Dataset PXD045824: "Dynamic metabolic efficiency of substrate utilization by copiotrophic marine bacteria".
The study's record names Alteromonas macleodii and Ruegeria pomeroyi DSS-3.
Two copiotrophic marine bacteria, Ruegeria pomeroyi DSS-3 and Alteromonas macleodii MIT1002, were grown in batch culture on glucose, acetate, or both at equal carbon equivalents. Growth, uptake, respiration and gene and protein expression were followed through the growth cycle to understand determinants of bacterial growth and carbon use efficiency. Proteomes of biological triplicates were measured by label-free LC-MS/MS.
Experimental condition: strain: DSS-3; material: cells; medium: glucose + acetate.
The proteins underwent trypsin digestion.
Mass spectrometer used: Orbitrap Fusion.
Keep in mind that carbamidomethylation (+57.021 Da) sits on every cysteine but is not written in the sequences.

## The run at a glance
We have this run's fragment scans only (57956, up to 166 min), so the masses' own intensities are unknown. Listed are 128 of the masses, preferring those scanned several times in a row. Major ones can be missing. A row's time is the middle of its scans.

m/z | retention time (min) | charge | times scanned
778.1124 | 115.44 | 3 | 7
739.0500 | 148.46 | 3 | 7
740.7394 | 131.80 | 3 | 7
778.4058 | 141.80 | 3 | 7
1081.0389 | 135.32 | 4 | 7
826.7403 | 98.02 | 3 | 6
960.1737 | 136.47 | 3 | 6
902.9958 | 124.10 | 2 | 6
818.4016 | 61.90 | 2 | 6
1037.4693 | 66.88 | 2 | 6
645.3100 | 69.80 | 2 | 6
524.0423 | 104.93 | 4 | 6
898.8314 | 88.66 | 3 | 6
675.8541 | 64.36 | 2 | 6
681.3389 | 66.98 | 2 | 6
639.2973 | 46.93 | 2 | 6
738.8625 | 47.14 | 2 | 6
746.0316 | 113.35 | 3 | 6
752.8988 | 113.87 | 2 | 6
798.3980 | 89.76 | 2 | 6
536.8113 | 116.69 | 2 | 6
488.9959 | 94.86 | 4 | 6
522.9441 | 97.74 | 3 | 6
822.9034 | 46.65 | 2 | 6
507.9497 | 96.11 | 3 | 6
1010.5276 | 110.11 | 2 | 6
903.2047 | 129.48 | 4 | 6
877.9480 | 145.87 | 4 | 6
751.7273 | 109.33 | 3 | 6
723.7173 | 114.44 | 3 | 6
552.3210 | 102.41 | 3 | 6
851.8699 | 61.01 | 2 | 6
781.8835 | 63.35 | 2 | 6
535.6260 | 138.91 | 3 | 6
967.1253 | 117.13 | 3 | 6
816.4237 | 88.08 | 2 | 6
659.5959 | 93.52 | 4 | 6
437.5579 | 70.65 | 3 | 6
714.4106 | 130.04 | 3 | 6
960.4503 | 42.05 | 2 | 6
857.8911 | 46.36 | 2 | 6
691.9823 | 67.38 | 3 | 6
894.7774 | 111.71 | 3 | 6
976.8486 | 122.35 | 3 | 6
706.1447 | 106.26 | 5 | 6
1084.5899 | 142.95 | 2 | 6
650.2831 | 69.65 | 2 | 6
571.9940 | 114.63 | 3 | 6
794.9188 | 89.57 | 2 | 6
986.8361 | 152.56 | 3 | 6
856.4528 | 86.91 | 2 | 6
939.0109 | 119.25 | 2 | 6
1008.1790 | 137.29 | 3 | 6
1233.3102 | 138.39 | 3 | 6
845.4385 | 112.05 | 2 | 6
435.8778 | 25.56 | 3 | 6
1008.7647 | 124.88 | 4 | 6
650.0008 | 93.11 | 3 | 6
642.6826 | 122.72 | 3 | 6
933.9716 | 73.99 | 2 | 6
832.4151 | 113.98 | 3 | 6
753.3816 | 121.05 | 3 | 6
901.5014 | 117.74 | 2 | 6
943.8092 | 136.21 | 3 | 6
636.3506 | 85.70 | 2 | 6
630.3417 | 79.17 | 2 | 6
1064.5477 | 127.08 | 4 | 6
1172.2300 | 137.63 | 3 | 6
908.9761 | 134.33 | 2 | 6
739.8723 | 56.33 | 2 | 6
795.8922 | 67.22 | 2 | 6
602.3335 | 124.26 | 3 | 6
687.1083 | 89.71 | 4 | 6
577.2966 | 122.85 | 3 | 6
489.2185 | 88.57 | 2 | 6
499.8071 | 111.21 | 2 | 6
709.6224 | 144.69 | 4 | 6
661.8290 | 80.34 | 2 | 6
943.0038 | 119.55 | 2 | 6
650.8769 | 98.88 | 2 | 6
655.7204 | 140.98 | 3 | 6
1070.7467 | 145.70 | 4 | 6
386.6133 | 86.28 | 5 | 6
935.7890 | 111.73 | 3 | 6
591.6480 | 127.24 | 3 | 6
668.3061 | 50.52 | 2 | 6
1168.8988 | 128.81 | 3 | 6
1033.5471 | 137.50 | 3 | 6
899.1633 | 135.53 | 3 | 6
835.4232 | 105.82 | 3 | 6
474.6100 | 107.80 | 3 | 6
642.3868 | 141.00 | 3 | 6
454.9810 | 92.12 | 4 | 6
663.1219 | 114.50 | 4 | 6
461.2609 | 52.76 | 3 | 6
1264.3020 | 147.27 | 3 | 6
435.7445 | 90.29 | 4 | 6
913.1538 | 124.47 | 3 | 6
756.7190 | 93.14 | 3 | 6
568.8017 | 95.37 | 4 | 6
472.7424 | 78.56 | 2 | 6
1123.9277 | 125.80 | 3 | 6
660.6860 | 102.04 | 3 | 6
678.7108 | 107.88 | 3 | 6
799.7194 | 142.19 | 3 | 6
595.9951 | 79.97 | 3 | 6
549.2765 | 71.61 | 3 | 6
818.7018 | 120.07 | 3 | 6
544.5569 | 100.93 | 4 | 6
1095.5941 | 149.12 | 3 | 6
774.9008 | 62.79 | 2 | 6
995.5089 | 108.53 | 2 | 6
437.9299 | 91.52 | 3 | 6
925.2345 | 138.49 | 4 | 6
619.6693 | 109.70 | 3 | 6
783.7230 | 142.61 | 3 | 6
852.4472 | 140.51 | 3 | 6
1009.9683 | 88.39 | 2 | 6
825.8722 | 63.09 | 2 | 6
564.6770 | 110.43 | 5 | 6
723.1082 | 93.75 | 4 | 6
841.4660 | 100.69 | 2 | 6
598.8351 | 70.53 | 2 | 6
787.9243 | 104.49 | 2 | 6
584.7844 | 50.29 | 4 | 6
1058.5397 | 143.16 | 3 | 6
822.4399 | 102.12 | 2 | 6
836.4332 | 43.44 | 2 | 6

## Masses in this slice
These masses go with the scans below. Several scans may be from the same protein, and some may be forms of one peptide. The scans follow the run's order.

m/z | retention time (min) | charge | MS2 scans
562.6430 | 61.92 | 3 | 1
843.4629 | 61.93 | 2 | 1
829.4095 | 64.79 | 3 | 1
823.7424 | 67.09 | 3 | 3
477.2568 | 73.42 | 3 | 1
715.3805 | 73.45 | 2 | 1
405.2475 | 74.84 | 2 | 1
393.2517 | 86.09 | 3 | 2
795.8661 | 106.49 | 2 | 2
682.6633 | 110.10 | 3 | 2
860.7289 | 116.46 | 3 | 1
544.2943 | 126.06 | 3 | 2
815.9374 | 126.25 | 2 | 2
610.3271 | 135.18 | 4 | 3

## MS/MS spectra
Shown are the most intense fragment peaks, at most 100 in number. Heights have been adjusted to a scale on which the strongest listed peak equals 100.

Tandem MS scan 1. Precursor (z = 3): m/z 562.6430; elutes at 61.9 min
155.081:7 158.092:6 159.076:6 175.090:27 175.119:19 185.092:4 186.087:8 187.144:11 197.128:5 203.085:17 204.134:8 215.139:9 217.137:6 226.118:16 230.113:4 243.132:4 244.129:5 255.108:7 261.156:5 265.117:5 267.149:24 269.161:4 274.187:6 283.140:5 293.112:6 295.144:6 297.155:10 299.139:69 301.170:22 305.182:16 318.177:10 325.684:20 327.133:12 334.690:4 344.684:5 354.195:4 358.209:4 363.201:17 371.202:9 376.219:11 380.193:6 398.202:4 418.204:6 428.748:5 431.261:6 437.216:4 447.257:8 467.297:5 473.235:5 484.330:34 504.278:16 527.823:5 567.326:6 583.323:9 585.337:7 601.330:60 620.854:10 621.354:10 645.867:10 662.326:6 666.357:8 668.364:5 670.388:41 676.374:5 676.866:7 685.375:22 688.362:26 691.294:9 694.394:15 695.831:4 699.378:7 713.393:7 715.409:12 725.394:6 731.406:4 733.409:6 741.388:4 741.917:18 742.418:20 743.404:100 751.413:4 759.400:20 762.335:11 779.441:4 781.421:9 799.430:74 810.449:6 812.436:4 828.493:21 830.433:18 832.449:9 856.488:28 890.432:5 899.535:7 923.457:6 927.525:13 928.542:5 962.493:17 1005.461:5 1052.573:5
Peak labels: y2 = 204.134, int PGA = 226.118, int AAS = 230.113, y6-NH3^2 = 244.129, b2-NH3 = 255.108, int PGAA = 297.155, y7^2 = 301.170, y3 = 305.182, b6-H2O^2 = 334.690, y8^2 = 344.684, y4-H2O = 358.209, b7-H2O^2 = 363.201, b3 = 371.202, y4 = 376.219, int PGAAT = 398.202, b8^2 = 428.748, y5 = 447.257, y6 = 504.278, b5-H2O = 567.326, y7-H2O = 583.323, b5 = 585.337, y7 = 601.330, y8 = 688.362, y16-NH3^2 = 699.378, a7 = 715.409, b7-H2O = 725.394, y9-H2O = 741.388, b7 = 743.404, y9 = 759.400, a8 = 828.493, y10 = 830.433, b8 = 856.488, a9 = 899.535, b9 = 927.525
Possible identities: {"RDVLTTGIAASPGAATGK": 0.99}
Source protein: Pyruvate, phosphate dikinase (ppdK, Q5LTQ4)

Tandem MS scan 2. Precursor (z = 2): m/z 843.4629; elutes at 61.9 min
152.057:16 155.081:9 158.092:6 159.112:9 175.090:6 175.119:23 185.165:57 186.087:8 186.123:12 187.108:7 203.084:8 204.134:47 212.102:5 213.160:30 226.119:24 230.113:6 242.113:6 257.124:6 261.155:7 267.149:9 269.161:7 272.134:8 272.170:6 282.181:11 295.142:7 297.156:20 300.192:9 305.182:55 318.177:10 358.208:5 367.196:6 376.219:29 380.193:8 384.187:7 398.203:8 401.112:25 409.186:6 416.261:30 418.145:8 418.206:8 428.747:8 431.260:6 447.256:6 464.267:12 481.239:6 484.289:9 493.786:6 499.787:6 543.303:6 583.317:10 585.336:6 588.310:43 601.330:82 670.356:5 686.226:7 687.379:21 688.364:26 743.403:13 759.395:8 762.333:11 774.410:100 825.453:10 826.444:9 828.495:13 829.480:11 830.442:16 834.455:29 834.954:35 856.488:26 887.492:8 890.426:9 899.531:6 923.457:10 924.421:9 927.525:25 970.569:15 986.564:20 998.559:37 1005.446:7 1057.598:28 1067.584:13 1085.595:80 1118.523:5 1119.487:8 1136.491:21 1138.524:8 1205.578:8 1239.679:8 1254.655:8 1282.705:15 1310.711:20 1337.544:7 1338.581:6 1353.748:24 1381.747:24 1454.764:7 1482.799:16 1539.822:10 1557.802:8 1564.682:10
Same neutral mass as scan 1, at another charge and at about the same time. Recurring here: scan 1's y2, y3, y4, y5, y7, y8, y9 and y10.
Peak labels: int PG = 155.081, int VL-CO = 185.165, y2-H2O = 186.123, y2-NH3 = 187.108, y2 = 204.134, int AAS-H2O = 212.102, int VL = 213.160, int PGA = 226.119, int AAS = 230.113, int SPG = 242.113, b2 = 272.134, int PGAA = 297.156, y3 = 305.182, y4-H2O = 358.208, y4 = 376.219, int PGAAT = 398.203, y5 = 447.256, b9^2 = 464.267, b4 = 484.289, b10^2 = 499.787, b11^2 = 543.303, y7-H2O = 583.317, b5 = 585.336, y7 = 601.330, y8-H2O = 670.356, y8 = 688.364, b7 = 743.403, y9 = 759.395, a8 = 828.495, y10 = 830.442, parent-H2O^2 = 834.455, parent-NH3^2 = 834.954, b8 = 856.488, a9 = 899.531, b9 = 927.525, a10 = 970.569, b10 = 998.559, a11 = 1057.598, b11-H2O = 1067.584, b11 = 1085.595, b13 = 1239.679, a14 = 1282.705, b14 = 1310.711, a15 = 1353.748, b15 = 1381.747, b16 = 1482.799, b17 = 1539.822
Possible identities: {"RDVLTTGIAASPGAATGK": 0.99}
Source protein: Pyruvate, phosphate dikinase (ppdK, Q5LTQ4)

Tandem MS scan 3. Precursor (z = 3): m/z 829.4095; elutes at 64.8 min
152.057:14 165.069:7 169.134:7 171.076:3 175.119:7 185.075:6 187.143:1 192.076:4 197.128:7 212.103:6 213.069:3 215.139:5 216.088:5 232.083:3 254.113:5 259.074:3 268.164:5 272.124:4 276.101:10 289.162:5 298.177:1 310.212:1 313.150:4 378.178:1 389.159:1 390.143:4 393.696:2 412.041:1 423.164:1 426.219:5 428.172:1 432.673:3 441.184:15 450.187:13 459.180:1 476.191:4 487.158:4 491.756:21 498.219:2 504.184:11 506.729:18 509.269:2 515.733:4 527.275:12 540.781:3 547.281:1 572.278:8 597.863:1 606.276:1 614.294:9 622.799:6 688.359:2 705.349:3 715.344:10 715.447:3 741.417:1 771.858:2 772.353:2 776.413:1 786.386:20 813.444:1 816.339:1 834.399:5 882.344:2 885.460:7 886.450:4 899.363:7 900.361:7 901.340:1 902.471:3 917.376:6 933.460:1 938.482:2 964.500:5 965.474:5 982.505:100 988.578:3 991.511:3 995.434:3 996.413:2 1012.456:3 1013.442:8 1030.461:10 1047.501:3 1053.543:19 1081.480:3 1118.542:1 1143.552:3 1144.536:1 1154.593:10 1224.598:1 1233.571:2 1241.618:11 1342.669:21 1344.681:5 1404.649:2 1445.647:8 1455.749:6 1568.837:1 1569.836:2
Peak labels: int PV-CO = 169.134, y1 = 175.119, int TL-CO = 187.143, int PV = 197.128, b2-CH4SO = 212.103, int TL = 215.139, b2-NH3 = 259.074, int APV = 268.164, b2 = 276.101, y3 = 289.162, int PNT = 313.150, b3 = 390.143, y8^2 = 393.696, y4 = 426.219, a4 = 476.191, b4-NH3 = 487.158, y10^2 = 491.756, b4 = 504.184, y5 = 527.275, y6 = 614.294, y7 = 715.344, y16-NH3^2 = 776.413, y8 = 786.386, b7 = 816.339, y9 = 885.460, b8-H2O = 899.363, b8-NH3 = 900.361, b8 = 917.376, y10-H2O = 964.500, y10-NH3 = 965.474, y10 = 982.505, y20^2 = 991.511, b9-H2O = 1012.456, b9-NH3 = 1013.442, b9 = 1030.461, y11 = 1053.543, b22-H2O^2 = 1118.542, b10 = 1143.552, y12 = 1154.593, y13-NH3 = 1224.598, y13 = 1241.618, y14 = 1342.669, y15 = 1455.749, y16 = 1568.837, y16 iso1 = 1569.836
Possible identities: {"M(+15.99)QNNPNTTLITSTAPVATSTHGGR via the M+1 peak": 0.99}
Source protein: Pyruvate, phosphate dikinase (ppdK, Q5LTQ4)

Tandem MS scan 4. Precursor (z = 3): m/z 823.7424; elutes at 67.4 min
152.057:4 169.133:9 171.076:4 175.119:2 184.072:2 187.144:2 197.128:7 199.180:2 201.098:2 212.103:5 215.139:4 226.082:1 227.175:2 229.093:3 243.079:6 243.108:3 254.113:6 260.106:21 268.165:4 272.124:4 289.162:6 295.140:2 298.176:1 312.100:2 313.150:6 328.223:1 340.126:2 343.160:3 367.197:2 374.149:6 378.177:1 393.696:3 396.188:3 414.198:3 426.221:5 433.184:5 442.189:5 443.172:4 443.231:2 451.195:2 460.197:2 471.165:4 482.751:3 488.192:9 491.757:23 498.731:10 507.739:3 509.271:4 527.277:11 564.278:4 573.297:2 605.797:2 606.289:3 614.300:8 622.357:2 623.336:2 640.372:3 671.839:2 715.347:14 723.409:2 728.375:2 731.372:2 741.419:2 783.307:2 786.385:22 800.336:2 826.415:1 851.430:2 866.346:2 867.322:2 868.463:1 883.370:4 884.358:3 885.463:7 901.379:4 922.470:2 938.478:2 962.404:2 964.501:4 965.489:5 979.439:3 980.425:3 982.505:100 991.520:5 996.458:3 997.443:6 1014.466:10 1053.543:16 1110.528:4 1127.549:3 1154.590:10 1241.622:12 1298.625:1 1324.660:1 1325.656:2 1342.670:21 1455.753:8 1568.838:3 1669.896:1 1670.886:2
Peak labels: int PV-CO = 169.133, y1 = 175.119, int TL-CO = 187.144, int PV = 197.128, int LI-CO = 199.180, int NN-CO = 201.098, int NP = 212.103, int TL = 215.139, int LI = 227.175, int NN = 229.093, b2-NH3 = 243.079, int QN = 243.108, b2 = 260.106, int APV = 268.165, y3 = 289.162, int PNT-H2O = 295.140, int PNT = 313.150, int TLI = 328.223, b3 = 374.149, y8^2 = 393.696, int PNTT = 414.198, y4 = 426.221, y9^2 = 443.231, a4 = 460.197, b4-NH3 = 471.165, y10-H2O^2 = 482.751, b4 = 488.192, y10^2 = 491.757, y6 = 614.300, y14^2 = 671.839, y7 = 715.347, y15^2 = 728.375, b7-NH3 = 783.307, y8 = 786.385, b7 = 800.336, b8-H2O = 883.370, b8-NH3 = 884.358, b8 = 901.379, y10-H2O = 964.501, y10 = 982.505, y20^2 = 991.520, b9-H2O = 996.458, b9-NH3 = 997.443, b9 = 1014.466, y11 = 1053.543, b10-NH3 = 1110.528, b10 = 1127.549, y12 = 1154.590, y13 = 1241.622, y14-H2O = 1324.660, y14-H2O iso1 = 1325.656, y14 = 1342.670, y15 = 1455.753, y16 = 1568.838, y17 = 1669.896, y17 iso1 = 1670.886
Possible identities: {"MQNNPNTTLITSTAPVATSTHGGR": 0.99}
Source protein: Pyruvate, phosphate dikinase (ppdK, Q5LTQ4)

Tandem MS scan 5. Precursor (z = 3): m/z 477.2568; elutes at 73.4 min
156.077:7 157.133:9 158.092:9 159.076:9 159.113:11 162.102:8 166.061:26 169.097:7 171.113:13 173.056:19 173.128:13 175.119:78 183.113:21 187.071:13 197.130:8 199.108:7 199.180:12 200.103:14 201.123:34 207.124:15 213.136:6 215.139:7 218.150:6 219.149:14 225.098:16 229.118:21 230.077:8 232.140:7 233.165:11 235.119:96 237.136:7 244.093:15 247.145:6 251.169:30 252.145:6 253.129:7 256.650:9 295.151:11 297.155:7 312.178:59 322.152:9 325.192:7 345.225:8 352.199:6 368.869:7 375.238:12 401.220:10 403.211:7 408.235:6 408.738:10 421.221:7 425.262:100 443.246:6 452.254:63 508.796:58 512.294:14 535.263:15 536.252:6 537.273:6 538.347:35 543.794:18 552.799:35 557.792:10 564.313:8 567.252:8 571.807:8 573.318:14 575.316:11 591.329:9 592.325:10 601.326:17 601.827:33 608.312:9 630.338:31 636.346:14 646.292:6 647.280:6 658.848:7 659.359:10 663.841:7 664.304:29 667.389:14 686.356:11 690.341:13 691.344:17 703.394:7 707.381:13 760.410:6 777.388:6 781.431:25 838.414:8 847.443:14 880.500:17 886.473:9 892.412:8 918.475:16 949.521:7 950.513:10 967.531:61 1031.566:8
Peak labels: y1-NH3 = 158.092, y1 = 175.119, a2 = 201.123, y3^2 = 213.136, b2 = 229.118, y2-NH3 = 295.151, y2 = 312.178, int PHS = 322.152, y5-H2O^2 = 325.192, y9^3 = 368.869, y10^3 = 401.220, y3-NH3 = 408.235, int PHSV = 421.221, y3 = 425.262, int PHSVN = 535.263, y4 = 538.347, y9-H2O^2 = 543.794, y9^2 = 552.799, y10-H2O^2 = 592.325, y10^2 = 601.326, int PHSVNE = 664.304, y5 = 667.389, y6 = 781.431, y7 = 880.500, b8 = 892.412, y8-H2O = 949.521, y8-NH3 = 950.513, y8 = 967.531
Possible identities: {"IDPHSVNELLHR": 0.99}
Source protein: Pyruvate, phosphate dikinase (ppdK, Q5LTQ4)

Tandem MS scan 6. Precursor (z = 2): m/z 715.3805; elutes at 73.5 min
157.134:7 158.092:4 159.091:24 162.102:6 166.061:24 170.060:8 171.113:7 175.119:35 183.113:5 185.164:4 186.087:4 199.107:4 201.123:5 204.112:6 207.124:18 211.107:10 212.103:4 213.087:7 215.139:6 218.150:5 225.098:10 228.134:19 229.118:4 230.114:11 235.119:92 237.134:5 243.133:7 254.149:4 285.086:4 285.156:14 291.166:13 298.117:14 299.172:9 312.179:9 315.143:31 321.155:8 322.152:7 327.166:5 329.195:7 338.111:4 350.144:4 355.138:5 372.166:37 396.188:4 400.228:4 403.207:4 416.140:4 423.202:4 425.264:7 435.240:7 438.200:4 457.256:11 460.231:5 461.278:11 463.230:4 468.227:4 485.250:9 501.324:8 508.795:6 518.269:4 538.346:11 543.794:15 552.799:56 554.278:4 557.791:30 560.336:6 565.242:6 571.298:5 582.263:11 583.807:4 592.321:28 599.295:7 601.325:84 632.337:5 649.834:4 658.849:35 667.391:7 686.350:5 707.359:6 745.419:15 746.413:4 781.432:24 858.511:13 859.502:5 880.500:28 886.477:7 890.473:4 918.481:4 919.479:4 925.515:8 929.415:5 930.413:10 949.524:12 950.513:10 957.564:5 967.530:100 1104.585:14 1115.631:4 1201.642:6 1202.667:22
Same neutral mass as scan 5, at another charge and at about the same time. Recurring here: scan 5's y3, y4, y5, y6, y7, y8, y9^2 and y10^2.
Peak labels: y1-NH3 = 158.092, y1 = 175.119, a2 = 201.123, int PH-CO = 207.124, b2-H2O = 211.107, int DP = 213.087, int EL-CO = 215.139, int HS = 225.098, b2 = 229.118, int PH = 235.119, int EL = 243.133, y2 = 312.179, int PHS = 322.152, int DPH = 350.144, y3 = 425.264, b8-NH3^2 = 438.200, b4 = 463.230, y4 = 538.346, y9-H2O^2 = 543.794, y9^2 = 552.799, y10-H2O^2 = 592.321, y10^2 = 601.325, y11-H2O^2 = 649.834, y5 = 667.391, y6 = 781.432, y7 = 880.500, y8-H2O = 949.524, y8-NH3 = 950.513, y8 = 967.530, y9 = 1104.585, y10 = 1201.642
Possible identities: {"IDPHSVNELLHR": 0.99}
Source protein: Pyruvate, phosphate dikinase (ppdK, Q5LTQ4)

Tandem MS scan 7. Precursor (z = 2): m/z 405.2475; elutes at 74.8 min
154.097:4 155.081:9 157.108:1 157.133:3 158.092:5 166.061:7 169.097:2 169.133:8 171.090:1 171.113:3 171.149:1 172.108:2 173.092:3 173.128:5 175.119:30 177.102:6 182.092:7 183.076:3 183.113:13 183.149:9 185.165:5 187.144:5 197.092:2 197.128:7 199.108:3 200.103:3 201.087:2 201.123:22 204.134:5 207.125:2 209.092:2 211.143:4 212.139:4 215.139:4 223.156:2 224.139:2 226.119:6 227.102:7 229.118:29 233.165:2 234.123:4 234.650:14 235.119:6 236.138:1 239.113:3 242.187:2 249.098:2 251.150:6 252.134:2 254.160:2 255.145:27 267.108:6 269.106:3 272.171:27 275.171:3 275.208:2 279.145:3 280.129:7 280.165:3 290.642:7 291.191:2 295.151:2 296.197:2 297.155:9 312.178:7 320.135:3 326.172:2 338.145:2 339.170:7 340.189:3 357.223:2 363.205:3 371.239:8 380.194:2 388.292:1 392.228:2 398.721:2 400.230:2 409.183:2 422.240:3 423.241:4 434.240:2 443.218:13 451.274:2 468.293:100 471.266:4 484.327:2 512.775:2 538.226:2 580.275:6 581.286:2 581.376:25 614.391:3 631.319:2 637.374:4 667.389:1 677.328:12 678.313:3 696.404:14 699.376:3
Peak labels: y1-H2O = 157.108, y1-NH3 = 158.092, int PV-CO = 169.133, y1 = 175.119, int LP-CO = 183.149, int PV = 197.128, a2 = 201.123, int LP = 211.143, b2 = 229.118, y4^2 = 234.650, y2-H2O = 254.160, y2-NH3 = 255.145, y2 = 272.171, y5^2 = 291.191, int DLP = 326.172, y6-NH3^2 = 340.189, y3 = 371.239, y4 = 468.293, y5 = 581.376, y6 = 696.404
Possible identities: {"LDLPVPR": 0.99}
Source protein: Pyruvate, phosphate dikinase (ppdK, Q5LTQ4)
Likely interfering peptide: QAPLSTVIHEAAEPHMHR/5 at m/z 405.61, with b2 = 200.103, b3 = 297.155, y2 = 312.178, y3 = 443.218, y4 = 580.275, y5 = 677.328

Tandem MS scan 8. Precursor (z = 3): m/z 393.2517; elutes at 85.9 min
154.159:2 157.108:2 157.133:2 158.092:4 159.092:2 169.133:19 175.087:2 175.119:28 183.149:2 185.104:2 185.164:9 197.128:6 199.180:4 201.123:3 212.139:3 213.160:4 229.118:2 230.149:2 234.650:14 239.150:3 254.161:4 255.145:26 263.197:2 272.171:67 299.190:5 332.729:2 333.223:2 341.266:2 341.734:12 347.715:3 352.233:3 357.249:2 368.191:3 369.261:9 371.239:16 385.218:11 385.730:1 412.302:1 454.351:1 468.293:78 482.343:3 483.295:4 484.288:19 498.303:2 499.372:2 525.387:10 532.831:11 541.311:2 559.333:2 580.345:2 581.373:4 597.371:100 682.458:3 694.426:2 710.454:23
Compared with scan 7, this peptide measures about 368.25 Da heavier. Shared peaks include that scan's y1, y2, y3, y4, y4^2 and y5. Moved by the same mass: that scan's b2 to 597.371 (b5 here).
Peak labels: y1-H2O = 157.108, y1-NH3 = 158.092, int PV-CO = 169.133, y1 = 175.119, a2 = 185.164, int PV = 197.128, int LD-CO = 201.123, b2 = 213.160, int LD = 229.118, y4^2 = 234.650, y2-H2O = 254.161, y2-NH3 = 255.145, y2 = 272.171, b5^2 = 299.190, a3 = 341.266, b3-NH3 = 352.233, b3 = 369.261, y3 = 371.239, int RLD = 385.218, a4 = 454.351, y4 = 468.293, b4 = 482.343, y8^2 = 483.295, int VRLD = 484.288, int RLDL = 498.303, y9^2 = 532.831, b5-NH3 = 580.345, y5 = 581.373, b5 = 597.371, a6 = 682.458, b6 = 710.454
Possible identities: {"LVRLDLPVPR": 0.99}
Source protein: Pyruvate, phosphate dikinase (ppdK, Q5LTQ4)

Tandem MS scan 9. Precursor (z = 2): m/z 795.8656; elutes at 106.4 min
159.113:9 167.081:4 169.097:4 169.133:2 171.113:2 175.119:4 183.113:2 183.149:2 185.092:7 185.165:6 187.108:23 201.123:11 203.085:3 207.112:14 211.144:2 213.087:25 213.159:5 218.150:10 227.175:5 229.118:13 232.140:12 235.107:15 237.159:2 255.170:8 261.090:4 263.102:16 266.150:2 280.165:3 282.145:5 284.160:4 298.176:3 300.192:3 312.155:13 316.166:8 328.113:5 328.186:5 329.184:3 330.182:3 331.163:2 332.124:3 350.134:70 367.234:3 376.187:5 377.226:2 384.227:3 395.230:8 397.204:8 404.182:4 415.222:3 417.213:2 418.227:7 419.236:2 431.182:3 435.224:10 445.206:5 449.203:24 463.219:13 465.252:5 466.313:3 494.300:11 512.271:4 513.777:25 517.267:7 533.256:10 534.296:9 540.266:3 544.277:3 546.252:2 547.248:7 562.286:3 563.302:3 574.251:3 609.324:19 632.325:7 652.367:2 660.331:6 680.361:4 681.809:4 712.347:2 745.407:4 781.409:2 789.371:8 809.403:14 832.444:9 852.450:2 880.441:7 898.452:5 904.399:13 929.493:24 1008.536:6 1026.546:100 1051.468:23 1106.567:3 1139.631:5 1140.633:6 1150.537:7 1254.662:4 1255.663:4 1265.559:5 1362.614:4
Peak labels: y1 = 175.119, a2 = 201.123, b2 = 229.118, y2 = 232.140, a3 = 298.176, a5 = 512.271, b5 = 540.266, y5 = 547.248, y6 = 660.331, y12^2 = 681.809, y7 = 789.371, y8 = 904.399, y9 = 1051.468, y10 = 1150.537, y11 = 1265.559, y12 = 1362.614
Possible identities: {"LDPDVFDEIEADGR": 0.90}
Source protein: Pyruvate, phosphate dikinase (ppdK, Q5LTQ4)
Likely interfering peptide: VSFDLPPSLVDAEAK/2 at m/z 794.42, with b2 = 187.108, y2 = 218.150, y4 = 418.227, b4 = 449.203, y5 = 533.256, b5 = 562.286, y6 = 632.325, y7 = 745.407, y8 = 832.444, y9 = 929.493, y10 = 1026.546, y11 = 1139.631, y12 = 1254.662

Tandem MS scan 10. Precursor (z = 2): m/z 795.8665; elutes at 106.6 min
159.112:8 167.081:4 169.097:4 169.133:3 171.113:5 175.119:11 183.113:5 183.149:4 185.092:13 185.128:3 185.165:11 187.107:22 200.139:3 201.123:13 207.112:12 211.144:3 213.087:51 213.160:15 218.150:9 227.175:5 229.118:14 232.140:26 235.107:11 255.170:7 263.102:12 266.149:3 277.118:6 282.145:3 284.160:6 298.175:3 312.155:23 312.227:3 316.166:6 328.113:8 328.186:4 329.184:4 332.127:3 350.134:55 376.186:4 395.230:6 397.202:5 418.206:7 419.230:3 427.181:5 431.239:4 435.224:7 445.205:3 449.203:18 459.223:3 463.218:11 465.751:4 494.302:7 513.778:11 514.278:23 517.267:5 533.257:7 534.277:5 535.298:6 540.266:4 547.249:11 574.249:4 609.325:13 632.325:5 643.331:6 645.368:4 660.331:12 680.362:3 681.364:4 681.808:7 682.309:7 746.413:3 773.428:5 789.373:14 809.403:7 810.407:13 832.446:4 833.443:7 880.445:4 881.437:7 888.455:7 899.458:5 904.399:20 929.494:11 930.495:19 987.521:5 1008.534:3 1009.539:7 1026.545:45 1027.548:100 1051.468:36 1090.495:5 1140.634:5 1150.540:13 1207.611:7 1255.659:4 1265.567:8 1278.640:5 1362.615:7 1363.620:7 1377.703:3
The same precursor as scan 9 and at about the same time. Shared peaks include scan 9's y6, y7, y8, y9, y10, y11, y12 and y12^2.
Peak labels: y1 = 175.119, a2 = 201.123, b2 = 229.118, y2 = 232.140, a3 = 298.175, int PDV = 312.155, int DPD = 328.113, y4 = 418.206, int DPDV = 427.181, int PDVF = 459.223, b5 = 540.266, y5 = 547.249, int PDVFD = 574.249, y6 = 660.331, y12^2 = 681.808, y12^2 iso1 = 682.309, y7 = 789.373, y8 = 904.399, y9 = 1051.468, y10 = 1150.540, y11 = 1265.567, y12 = 1362.615, y12 iso1 = 1363.620
Possible identities: {"LDPDVFDEIEADGR": 0.99}
Source protein: Pyruvate, phosphate dikinase (ppdK, Q5LTQ4)
Likely interfering peptide: VSFDLPPSLVDAEAK/2 at m/z 794.42, with b2 = 187.107, y2 = 218.150, b4 = 449.203, y5 = 533.257, y6 = 632.325, y8 = 832.446, y9 = 929.494, y10 = 1026.545

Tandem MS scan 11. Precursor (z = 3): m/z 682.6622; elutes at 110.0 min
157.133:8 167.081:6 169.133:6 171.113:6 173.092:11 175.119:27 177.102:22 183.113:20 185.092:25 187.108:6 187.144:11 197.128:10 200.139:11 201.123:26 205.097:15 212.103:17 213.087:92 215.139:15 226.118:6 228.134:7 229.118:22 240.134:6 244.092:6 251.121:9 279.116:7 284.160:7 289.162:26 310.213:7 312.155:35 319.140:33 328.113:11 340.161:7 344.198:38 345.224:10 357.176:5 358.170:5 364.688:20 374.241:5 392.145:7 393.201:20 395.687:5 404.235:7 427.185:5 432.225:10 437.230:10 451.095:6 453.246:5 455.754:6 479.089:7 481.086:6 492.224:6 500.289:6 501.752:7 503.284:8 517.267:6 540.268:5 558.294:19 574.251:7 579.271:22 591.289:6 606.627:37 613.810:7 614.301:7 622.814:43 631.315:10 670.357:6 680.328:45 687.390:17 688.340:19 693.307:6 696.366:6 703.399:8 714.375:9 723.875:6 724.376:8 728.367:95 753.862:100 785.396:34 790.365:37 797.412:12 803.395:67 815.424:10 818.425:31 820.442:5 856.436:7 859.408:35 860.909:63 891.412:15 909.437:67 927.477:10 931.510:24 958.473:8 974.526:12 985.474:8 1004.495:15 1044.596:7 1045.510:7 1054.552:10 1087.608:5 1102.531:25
Relative to scan 10, this peptide measures about 455.25 Da heavier. The peaks in common include scan 10's b2, b5 and y1. Shifted by that mass, divided by the ion's charge: scan 10's y2 to 687.390 (y6 here), y12^2 to 909.437 (y16^2 here).
Peak labels: y1 = 175.119, a2 = 201.123, b2 = 229.118, int ADG = 244.092, int PDV = 312.155, int DPD = 328.113, y6^2 = 344.198, y3 = 345.224, int FDE = 392.145, y7-NH3^2 = 393.201, int DPDV = 427.185, y8^2 = 437.230, y9^2 = 501.752, b5 = 540.268, y10^2 = 558.294, int PDVFD = 574.251, y16^3 = 606.627, y11-H2O^2 = 613.810, y11-NH3^2 = 614.301, y11^2 = 622.814, y6-NH3 = 670.357, y12^2 = 680.328, y6 = 687.390, y13^2 = 753.862, y7-NH3 = 785.396, y14^2 = 803.395, y15^2 = 860.909, y16^2 = 909.437, y9-NH3 = 985.474
Possible identities: {"LDPDVFDEIEADGREGLR": 0.99}
Source protein: Pyruvate, phosphate dikinase (ppdK, Q5LTQ4)

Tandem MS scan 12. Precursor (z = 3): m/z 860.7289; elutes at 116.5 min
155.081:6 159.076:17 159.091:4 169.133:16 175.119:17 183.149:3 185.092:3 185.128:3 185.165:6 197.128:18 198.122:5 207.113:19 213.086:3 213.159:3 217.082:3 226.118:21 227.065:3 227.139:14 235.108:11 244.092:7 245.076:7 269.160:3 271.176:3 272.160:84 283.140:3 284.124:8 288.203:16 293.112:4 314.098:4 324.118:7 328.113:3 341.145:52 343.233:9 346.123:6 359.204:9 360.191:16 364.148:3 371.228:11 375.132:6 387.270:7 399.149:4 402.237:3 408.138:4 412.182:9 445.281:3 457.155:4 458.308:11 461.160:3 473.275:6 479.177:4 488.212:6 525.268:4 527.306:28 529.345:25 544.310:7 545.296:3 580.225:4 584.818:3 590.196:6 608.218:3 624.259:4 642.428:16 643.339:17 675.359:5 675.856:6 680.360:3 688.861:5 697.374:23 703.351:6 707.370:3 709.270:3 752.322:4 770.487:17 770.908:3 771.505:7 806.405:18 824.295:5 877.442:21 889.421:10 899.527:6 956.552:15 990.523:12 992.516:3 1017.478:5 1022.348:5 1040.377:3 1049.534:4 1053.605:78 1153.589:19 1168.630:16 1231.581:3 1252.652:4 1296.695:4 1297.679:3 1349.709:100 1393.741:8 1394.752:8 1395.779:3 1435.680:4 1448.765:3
Peak labels: y1 = 175.119, a2 = 207.113, b2 = 235.108, y2-NH3 = 271.176, int PGE = 284.124, y2 = 288.203, int DET-H2O = 328.113, int PQD = 341.145, int DET = 346.123, b3 = 364.148, y3 = 387.270, int DPGE = 399.149, int YED = 408.138, int PGEQ = 412.182, y4 = 458.308, b4 = 479.177, int FPQD = 488.212, int PGEQL = 525.268, y10^2 = 527.306, y5 = 529.345, a5 = 580.225, y11^2 = 584.818, b5 = 608.218, int PQDPGE = 624.259, y6 = 642.428, y13-NH3^2 = 688.861, y13^2 = 697.374, b6 = 709.270, y7 = 770.487, y14^2 = 770.908, b7 = 824.295, y8 = 899.527, y9 = 956.552, b9-H2O = 1022.348, b9 = 1040.377, y10 = 1053.605, y11 = 1168.630, y12 = 1296.695, y13 = 1393.741, y13 iso1 = 1394.752
Possible identities: {"AYEDETDESFPQDPGEQLAAVLR": 0.99}
Source protein: Pyruvate, phosphate dikinase (ppdK, Q5LTQ4)
Likely interfering peptide: SALVPVYLAYPEELR/2 at m/z 860.47, with b2 = 159.076, b3 = 272.160, b4 = 371.228, y5 = 643.339, y6 = 806.405, y7 = 877.442, y8 = 990.523, y9 = 1153.589, y10 = 1252.652, y11 = 1349.709

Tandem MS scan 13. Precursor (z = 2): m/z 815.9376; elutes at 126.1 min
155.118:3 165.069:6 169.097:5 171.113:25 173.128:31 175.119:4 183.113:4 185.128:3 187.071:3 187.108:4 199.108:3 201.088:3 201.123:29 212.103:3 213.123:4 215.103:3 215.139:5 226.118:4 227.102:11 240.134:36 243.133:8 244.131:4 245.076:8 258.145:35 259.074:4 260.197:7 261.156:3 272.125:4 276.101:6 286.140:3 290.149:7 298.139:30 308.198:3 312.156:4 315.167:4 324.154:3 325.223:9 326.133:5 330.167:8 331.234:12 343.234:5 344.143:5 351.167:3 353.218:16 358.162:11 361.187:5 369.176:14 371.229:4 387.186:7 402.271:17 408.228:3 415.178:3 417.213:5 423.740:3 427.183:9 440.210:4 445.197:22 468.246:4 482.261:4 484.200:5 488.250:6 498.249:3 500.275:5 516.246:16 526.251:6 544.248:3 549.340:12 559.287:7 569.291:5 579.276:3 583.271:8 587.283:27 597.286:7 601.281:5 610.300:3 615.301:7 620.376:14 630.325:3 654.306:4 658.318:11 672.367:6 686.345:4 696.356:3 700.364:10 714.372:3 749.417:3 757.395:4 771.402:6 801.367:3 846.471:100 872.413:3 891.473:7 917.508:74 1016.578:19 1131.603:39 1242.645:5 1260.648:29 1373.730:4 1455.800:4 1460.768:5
Peak labels: int AP = 169.097, b2 = 171.113, int IS-CO = 173.128, int IS-H2O = 183.113, int AL = 185.128, int DV-CO = 187.108, int PE-CO = 199.108, int EA = 201.088, int IS = 201.123, int DV = 215.103, int LE-CO = 215.139, int PE = 227.102, b3-H2O = 240.134, int LE = 243.133, int ED = 245.076, b3 = 258.145, y2 = 260.197, int DVA = 286.140, int AFA = 290.149, int APE = 298.139, int SLE-H2O = 312.156, int EDV-H2O = 326.133, int SLE = 330.167, y3 = 331.234, a4 = 343.234, int EDV = 344.143, b4-H2O = 353.218, int LED = 358.162, int AFAA = 361.187, int APEA = 369.176, b4 = 371.229, y4 = 402.271, y8^2 = 423.740, b5-H2O = 482.261, b5 = 500.275, int PEAFA = 516.246, y5 = 549.340, int PEAFAA = 587.283, b6-H2O = 597.286, b6 = 615.301, y6 = 620.376, b7-H2O = 696.356, b7 = 714.372, y7 = 749.417, y8 = 846.471, y9 = 917.508, y10 = 1016.578, y11 = 1131.603, y12-H2O = 1242.645, y12 = 1260.648, y13 = 1373.730, y14 = 1460.768
Possible identities: {"GISLEDVAPEAFAALK": 0.99}
Source protein: Pyruvate, phosphate dikinase (ppdK, Q5LTQ4)

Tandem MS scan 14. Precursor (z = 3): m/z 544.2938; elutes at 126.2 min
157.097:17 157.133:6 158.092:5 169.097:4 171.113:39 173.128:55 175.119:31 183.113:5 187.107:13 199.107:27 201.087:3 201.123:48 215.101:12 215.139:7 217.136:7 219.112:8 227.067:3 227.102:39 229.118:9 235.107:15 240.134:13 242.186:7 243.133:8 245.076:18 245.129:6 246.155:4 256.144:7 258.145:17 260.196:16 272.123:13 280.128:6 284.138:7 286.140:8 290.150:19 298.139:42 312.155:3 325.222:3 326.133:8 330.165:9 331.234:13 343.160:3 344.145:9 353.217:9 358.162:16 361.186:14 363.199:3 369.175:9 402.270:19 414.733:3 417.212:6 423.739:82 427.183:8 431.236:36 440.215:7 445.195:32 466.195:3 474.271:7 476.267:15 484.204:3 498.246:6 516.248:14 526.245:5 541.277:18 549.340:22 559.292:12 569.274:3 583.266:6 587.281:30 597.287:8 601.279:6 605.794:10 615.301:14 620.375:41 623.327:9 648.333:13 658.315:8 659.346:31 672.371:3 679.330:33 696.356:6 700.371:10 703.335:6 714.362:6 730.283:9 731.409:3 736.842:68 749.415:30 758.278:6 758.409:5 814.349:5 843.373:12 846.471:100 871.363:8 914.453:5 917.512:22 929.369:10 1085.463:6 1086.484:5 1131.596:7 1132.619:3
The same neutral mass as scan 13, at another charge and at about the same time. Shared peaks include scan 13's y4, y5, y6, y7, y8, y8^2, y9 and y11.
Peak labels: b2 = 171.113, b3-H2O = 240.134, y2-H2O = 242.186, b3 = 258.145, y2 = 260.196, int APE-H2O = 280.128, int DVA = 286.140, int AFA = 290.150, int APE = 298.139, int SLE-H2O = 312.155, int EDV-H2O = 326.133, int SLE = 330.165, y3 = 331.234, int EDV = 344.145, b4-H2O = 353.217, int LED = 358.162, int AFAA = 361.186, int APEA = 369.175, y4 = 402.270, y8-H2O^2 = 414.733, y8^2 = 423.739, int SLED = 445.195, int PEAFA = 516.248, y5 = 549.340, int PEAFAA = 587.281, b6-H2O = 597.287, b6 = 615.301, y6 = 620.375, b7-H2O = 696.356, b7 = 714.362, y7-H2O = 731.409, y7 = 749.415, y8 = 846.471, y9 = 917.512, y11 = 1131.596
Possible identities: {"GISLEDVAPEAFAALK": 0.99}
Source protein: Pyruvate, phosphate dikinase (ppdK, Q5LTQ4)

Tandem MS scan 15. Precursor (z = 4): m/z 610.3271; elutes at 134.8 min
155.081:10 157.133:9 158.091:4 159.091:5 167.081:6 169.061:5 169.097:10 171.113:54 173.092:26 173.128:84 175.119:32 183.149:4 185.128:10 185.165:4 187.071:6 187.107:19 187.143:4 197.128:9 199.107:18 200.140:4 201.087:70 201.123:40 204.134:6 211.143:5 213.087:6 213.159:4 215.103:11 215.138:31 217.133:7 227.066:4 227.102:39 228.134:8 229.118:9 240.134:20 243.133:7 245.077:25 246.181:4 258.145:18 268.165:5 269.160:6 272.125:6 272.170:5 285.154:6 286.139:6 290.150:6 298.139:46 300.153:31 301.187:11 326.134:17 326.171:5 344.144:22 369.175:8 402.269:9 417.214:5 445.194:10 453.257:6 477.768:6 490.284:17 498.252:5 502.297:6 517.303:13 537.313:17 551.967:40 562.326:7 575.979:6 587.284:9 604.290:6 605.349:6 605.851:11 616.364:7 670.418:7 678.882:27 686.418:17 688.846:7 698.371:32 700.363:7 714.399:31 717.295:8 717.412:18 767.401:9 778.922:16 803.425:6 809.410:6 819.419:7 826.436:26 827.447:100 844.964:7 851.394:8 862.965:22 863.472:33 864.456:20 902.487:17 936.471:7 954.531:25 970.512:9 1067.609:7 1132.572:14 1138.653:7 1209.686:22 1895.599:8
Compared with scan 13, this peptide measures about 807.42 Da heavier. Shared peaks include scan 13's b2 and b3. Shifted by that mass, divided by the ion's charge: that scan's y2 to 1067.609 (y9 here), y3 to 1138.653 (y10 here), y4 to 1209.686 (y11 here), y8^2 to 827.447 (y15^2 here).
Peak labels: y1-NH3 = 158.091, b2 = 171.113, y1 = 175.119, b3-H2O = 240.134, b3 = 258.145, int VAP = 268.165, int DVA = 286.139, int AFA = 290.150, int APE = 298.139, int EDV-H2O = 326.134, int EDV = 344.144, int APEA = 369.175, int SLED = 445.194, y8^2 = 477.768, y4 = 490.284, y15^3 = 551.967, int PEAFAA = 587.284, y11^2 = 605.349, y12^2 = 678.882, y6 = 698.371, y13^2 = 714.399, b8-H2O = 767.401, y14^2 = 778.922, y7-NH3 = 809.410, y7 = 826.436, y15^2 = 827.447, y16^2 = 862.965, y16^2 iso1 = 863.472, y8 = 954.531, y9 = 1067.609, y10 = 1138.653, y11 = 1209.686
Possible identities: {"GISLEDVAPEAFAALKQHAALMR": 0.99}
Source protein: Pyruvate, phosphate dikinase (ppdK, Q5LTQ4)

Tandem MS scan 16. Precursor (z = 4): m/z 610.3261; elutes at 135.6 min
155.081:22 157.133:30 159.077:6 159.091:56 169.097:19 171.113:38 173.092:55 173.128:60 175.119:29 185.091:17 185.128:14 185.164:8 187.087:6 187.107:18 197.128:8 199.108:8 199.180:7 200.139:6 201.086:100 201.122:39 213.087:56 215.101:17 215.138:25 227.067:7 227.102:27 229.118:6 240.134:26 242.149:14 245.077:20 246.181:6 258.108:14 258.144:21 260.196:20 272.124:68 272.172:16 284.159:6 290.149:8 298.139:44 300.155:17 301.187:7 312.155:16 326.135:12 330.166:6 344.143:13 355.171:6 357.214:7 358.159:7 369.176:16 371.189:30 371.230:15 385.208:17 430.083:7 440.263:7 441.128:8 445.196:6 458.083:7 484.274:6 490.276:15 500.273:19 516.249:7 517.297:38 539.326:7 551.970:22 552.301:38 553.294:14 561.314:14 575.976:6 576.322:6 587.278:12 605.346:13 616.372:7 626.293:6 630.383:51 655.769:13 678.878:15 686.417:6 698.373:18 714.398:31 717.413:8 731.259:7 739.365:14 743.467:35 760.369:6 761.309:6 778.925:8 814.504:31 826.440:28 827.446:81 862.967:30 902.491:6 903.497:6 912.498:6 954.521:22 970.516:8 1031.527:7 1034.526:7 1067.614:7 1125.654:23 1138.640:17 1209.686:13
Same precursor as scan 15. The peaks in common include scan 15's y11, y11^2, y12^2, y13^2, y14^2, y15^2, y15^3 and y16^2.
Peak labels: b2 = 171.113, y1 = 175.119, b3-H2O = 240.134, b3 = 258.144, int AFA = 290.149, int APE = 298.139, int SLE-H2O = 312.155, int EDV-H2O = 326.135, int SLE = 330.166, int EDV = 344.143, int LED = 358.159, int APEA = 369.176, b4 = 371.230, y4 = 490.276, b5 = 500.273, y15^3 = 551.970, y15^3 iso1 = 552.301, y5 = 561.314, int PEAFAA = 587.278, y11^2 = 605.346, y12^2 = 678.878, y6 = 698.373, y13^2 = 714.398, y14^2 = 778.925, y7 = 826.440, y15^2 = 827.446, y16^2 = 862.967, y17-H2O^2 = 903.497, y17^2 = 912.498, y8 = 954.521, y19^2 = 1034.526, y9 = 1067.614, y10 = 1138.640, y11 = 1209.686
Possible identities: {"GISLEDVAPEAFAALKQHAALMR": 0.99}
Source protein: Pyruvate, phosphate dikinase (ppdK, Q5LTQ4)

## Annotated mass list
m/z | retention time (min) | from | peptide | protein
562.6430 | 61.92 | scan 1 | RDVLTTGIAASPGAATGK | ppdK
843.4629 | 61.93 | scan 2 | RDVLTTGIAASPGAATGK | ppdK
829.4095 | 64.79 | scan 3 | M(+15.99)QNNPNTTLITSTAPVATSTHGGR via the M+1 peak | ppdK
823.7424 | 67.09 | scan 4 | MQNNPNTTLITSTAPVATSTHGGR | ppdK
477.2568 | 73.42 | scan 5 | IDPHSVNELLHR | ppdK
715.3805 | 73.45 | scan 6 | IDPHSVNELLHR | ppdK
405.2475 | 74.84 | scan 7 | LDLPVPR | ppdK
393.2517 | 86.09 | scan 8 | LVRLDLPVPR | ppdK
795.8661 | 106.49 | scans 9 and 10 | LDPDVFDEIEADGR | ppdK
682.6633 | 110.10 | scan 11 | LDPDVFDEIEADGREGLR | ppdK
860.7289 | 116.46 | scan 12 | AYEDETDESFPQDPGEQLAAVLR | ppdK
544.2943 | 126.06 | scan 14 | GISLEDVAPEAFAALK | ppdK
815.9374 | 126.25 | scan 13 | GISLEDVAPEAFAALK | ppdK
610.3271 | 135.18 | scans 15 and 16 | GISLEDVAPEAFAALKQHAALMR | ppdK

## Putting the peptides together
- Scans 1, 2, 3, 4, 5, 6, 7, 8, 9, 10, 11, 12, 13, 14, 15 and 16: 10 peptides of Pyruvate, phosphate dikinase (ppdK, Q5LTQ4). These scans cover residues 1-24, 31-40, 130-147, 152-174, 262-284, 339-350 and 358-375 of its 849 residues.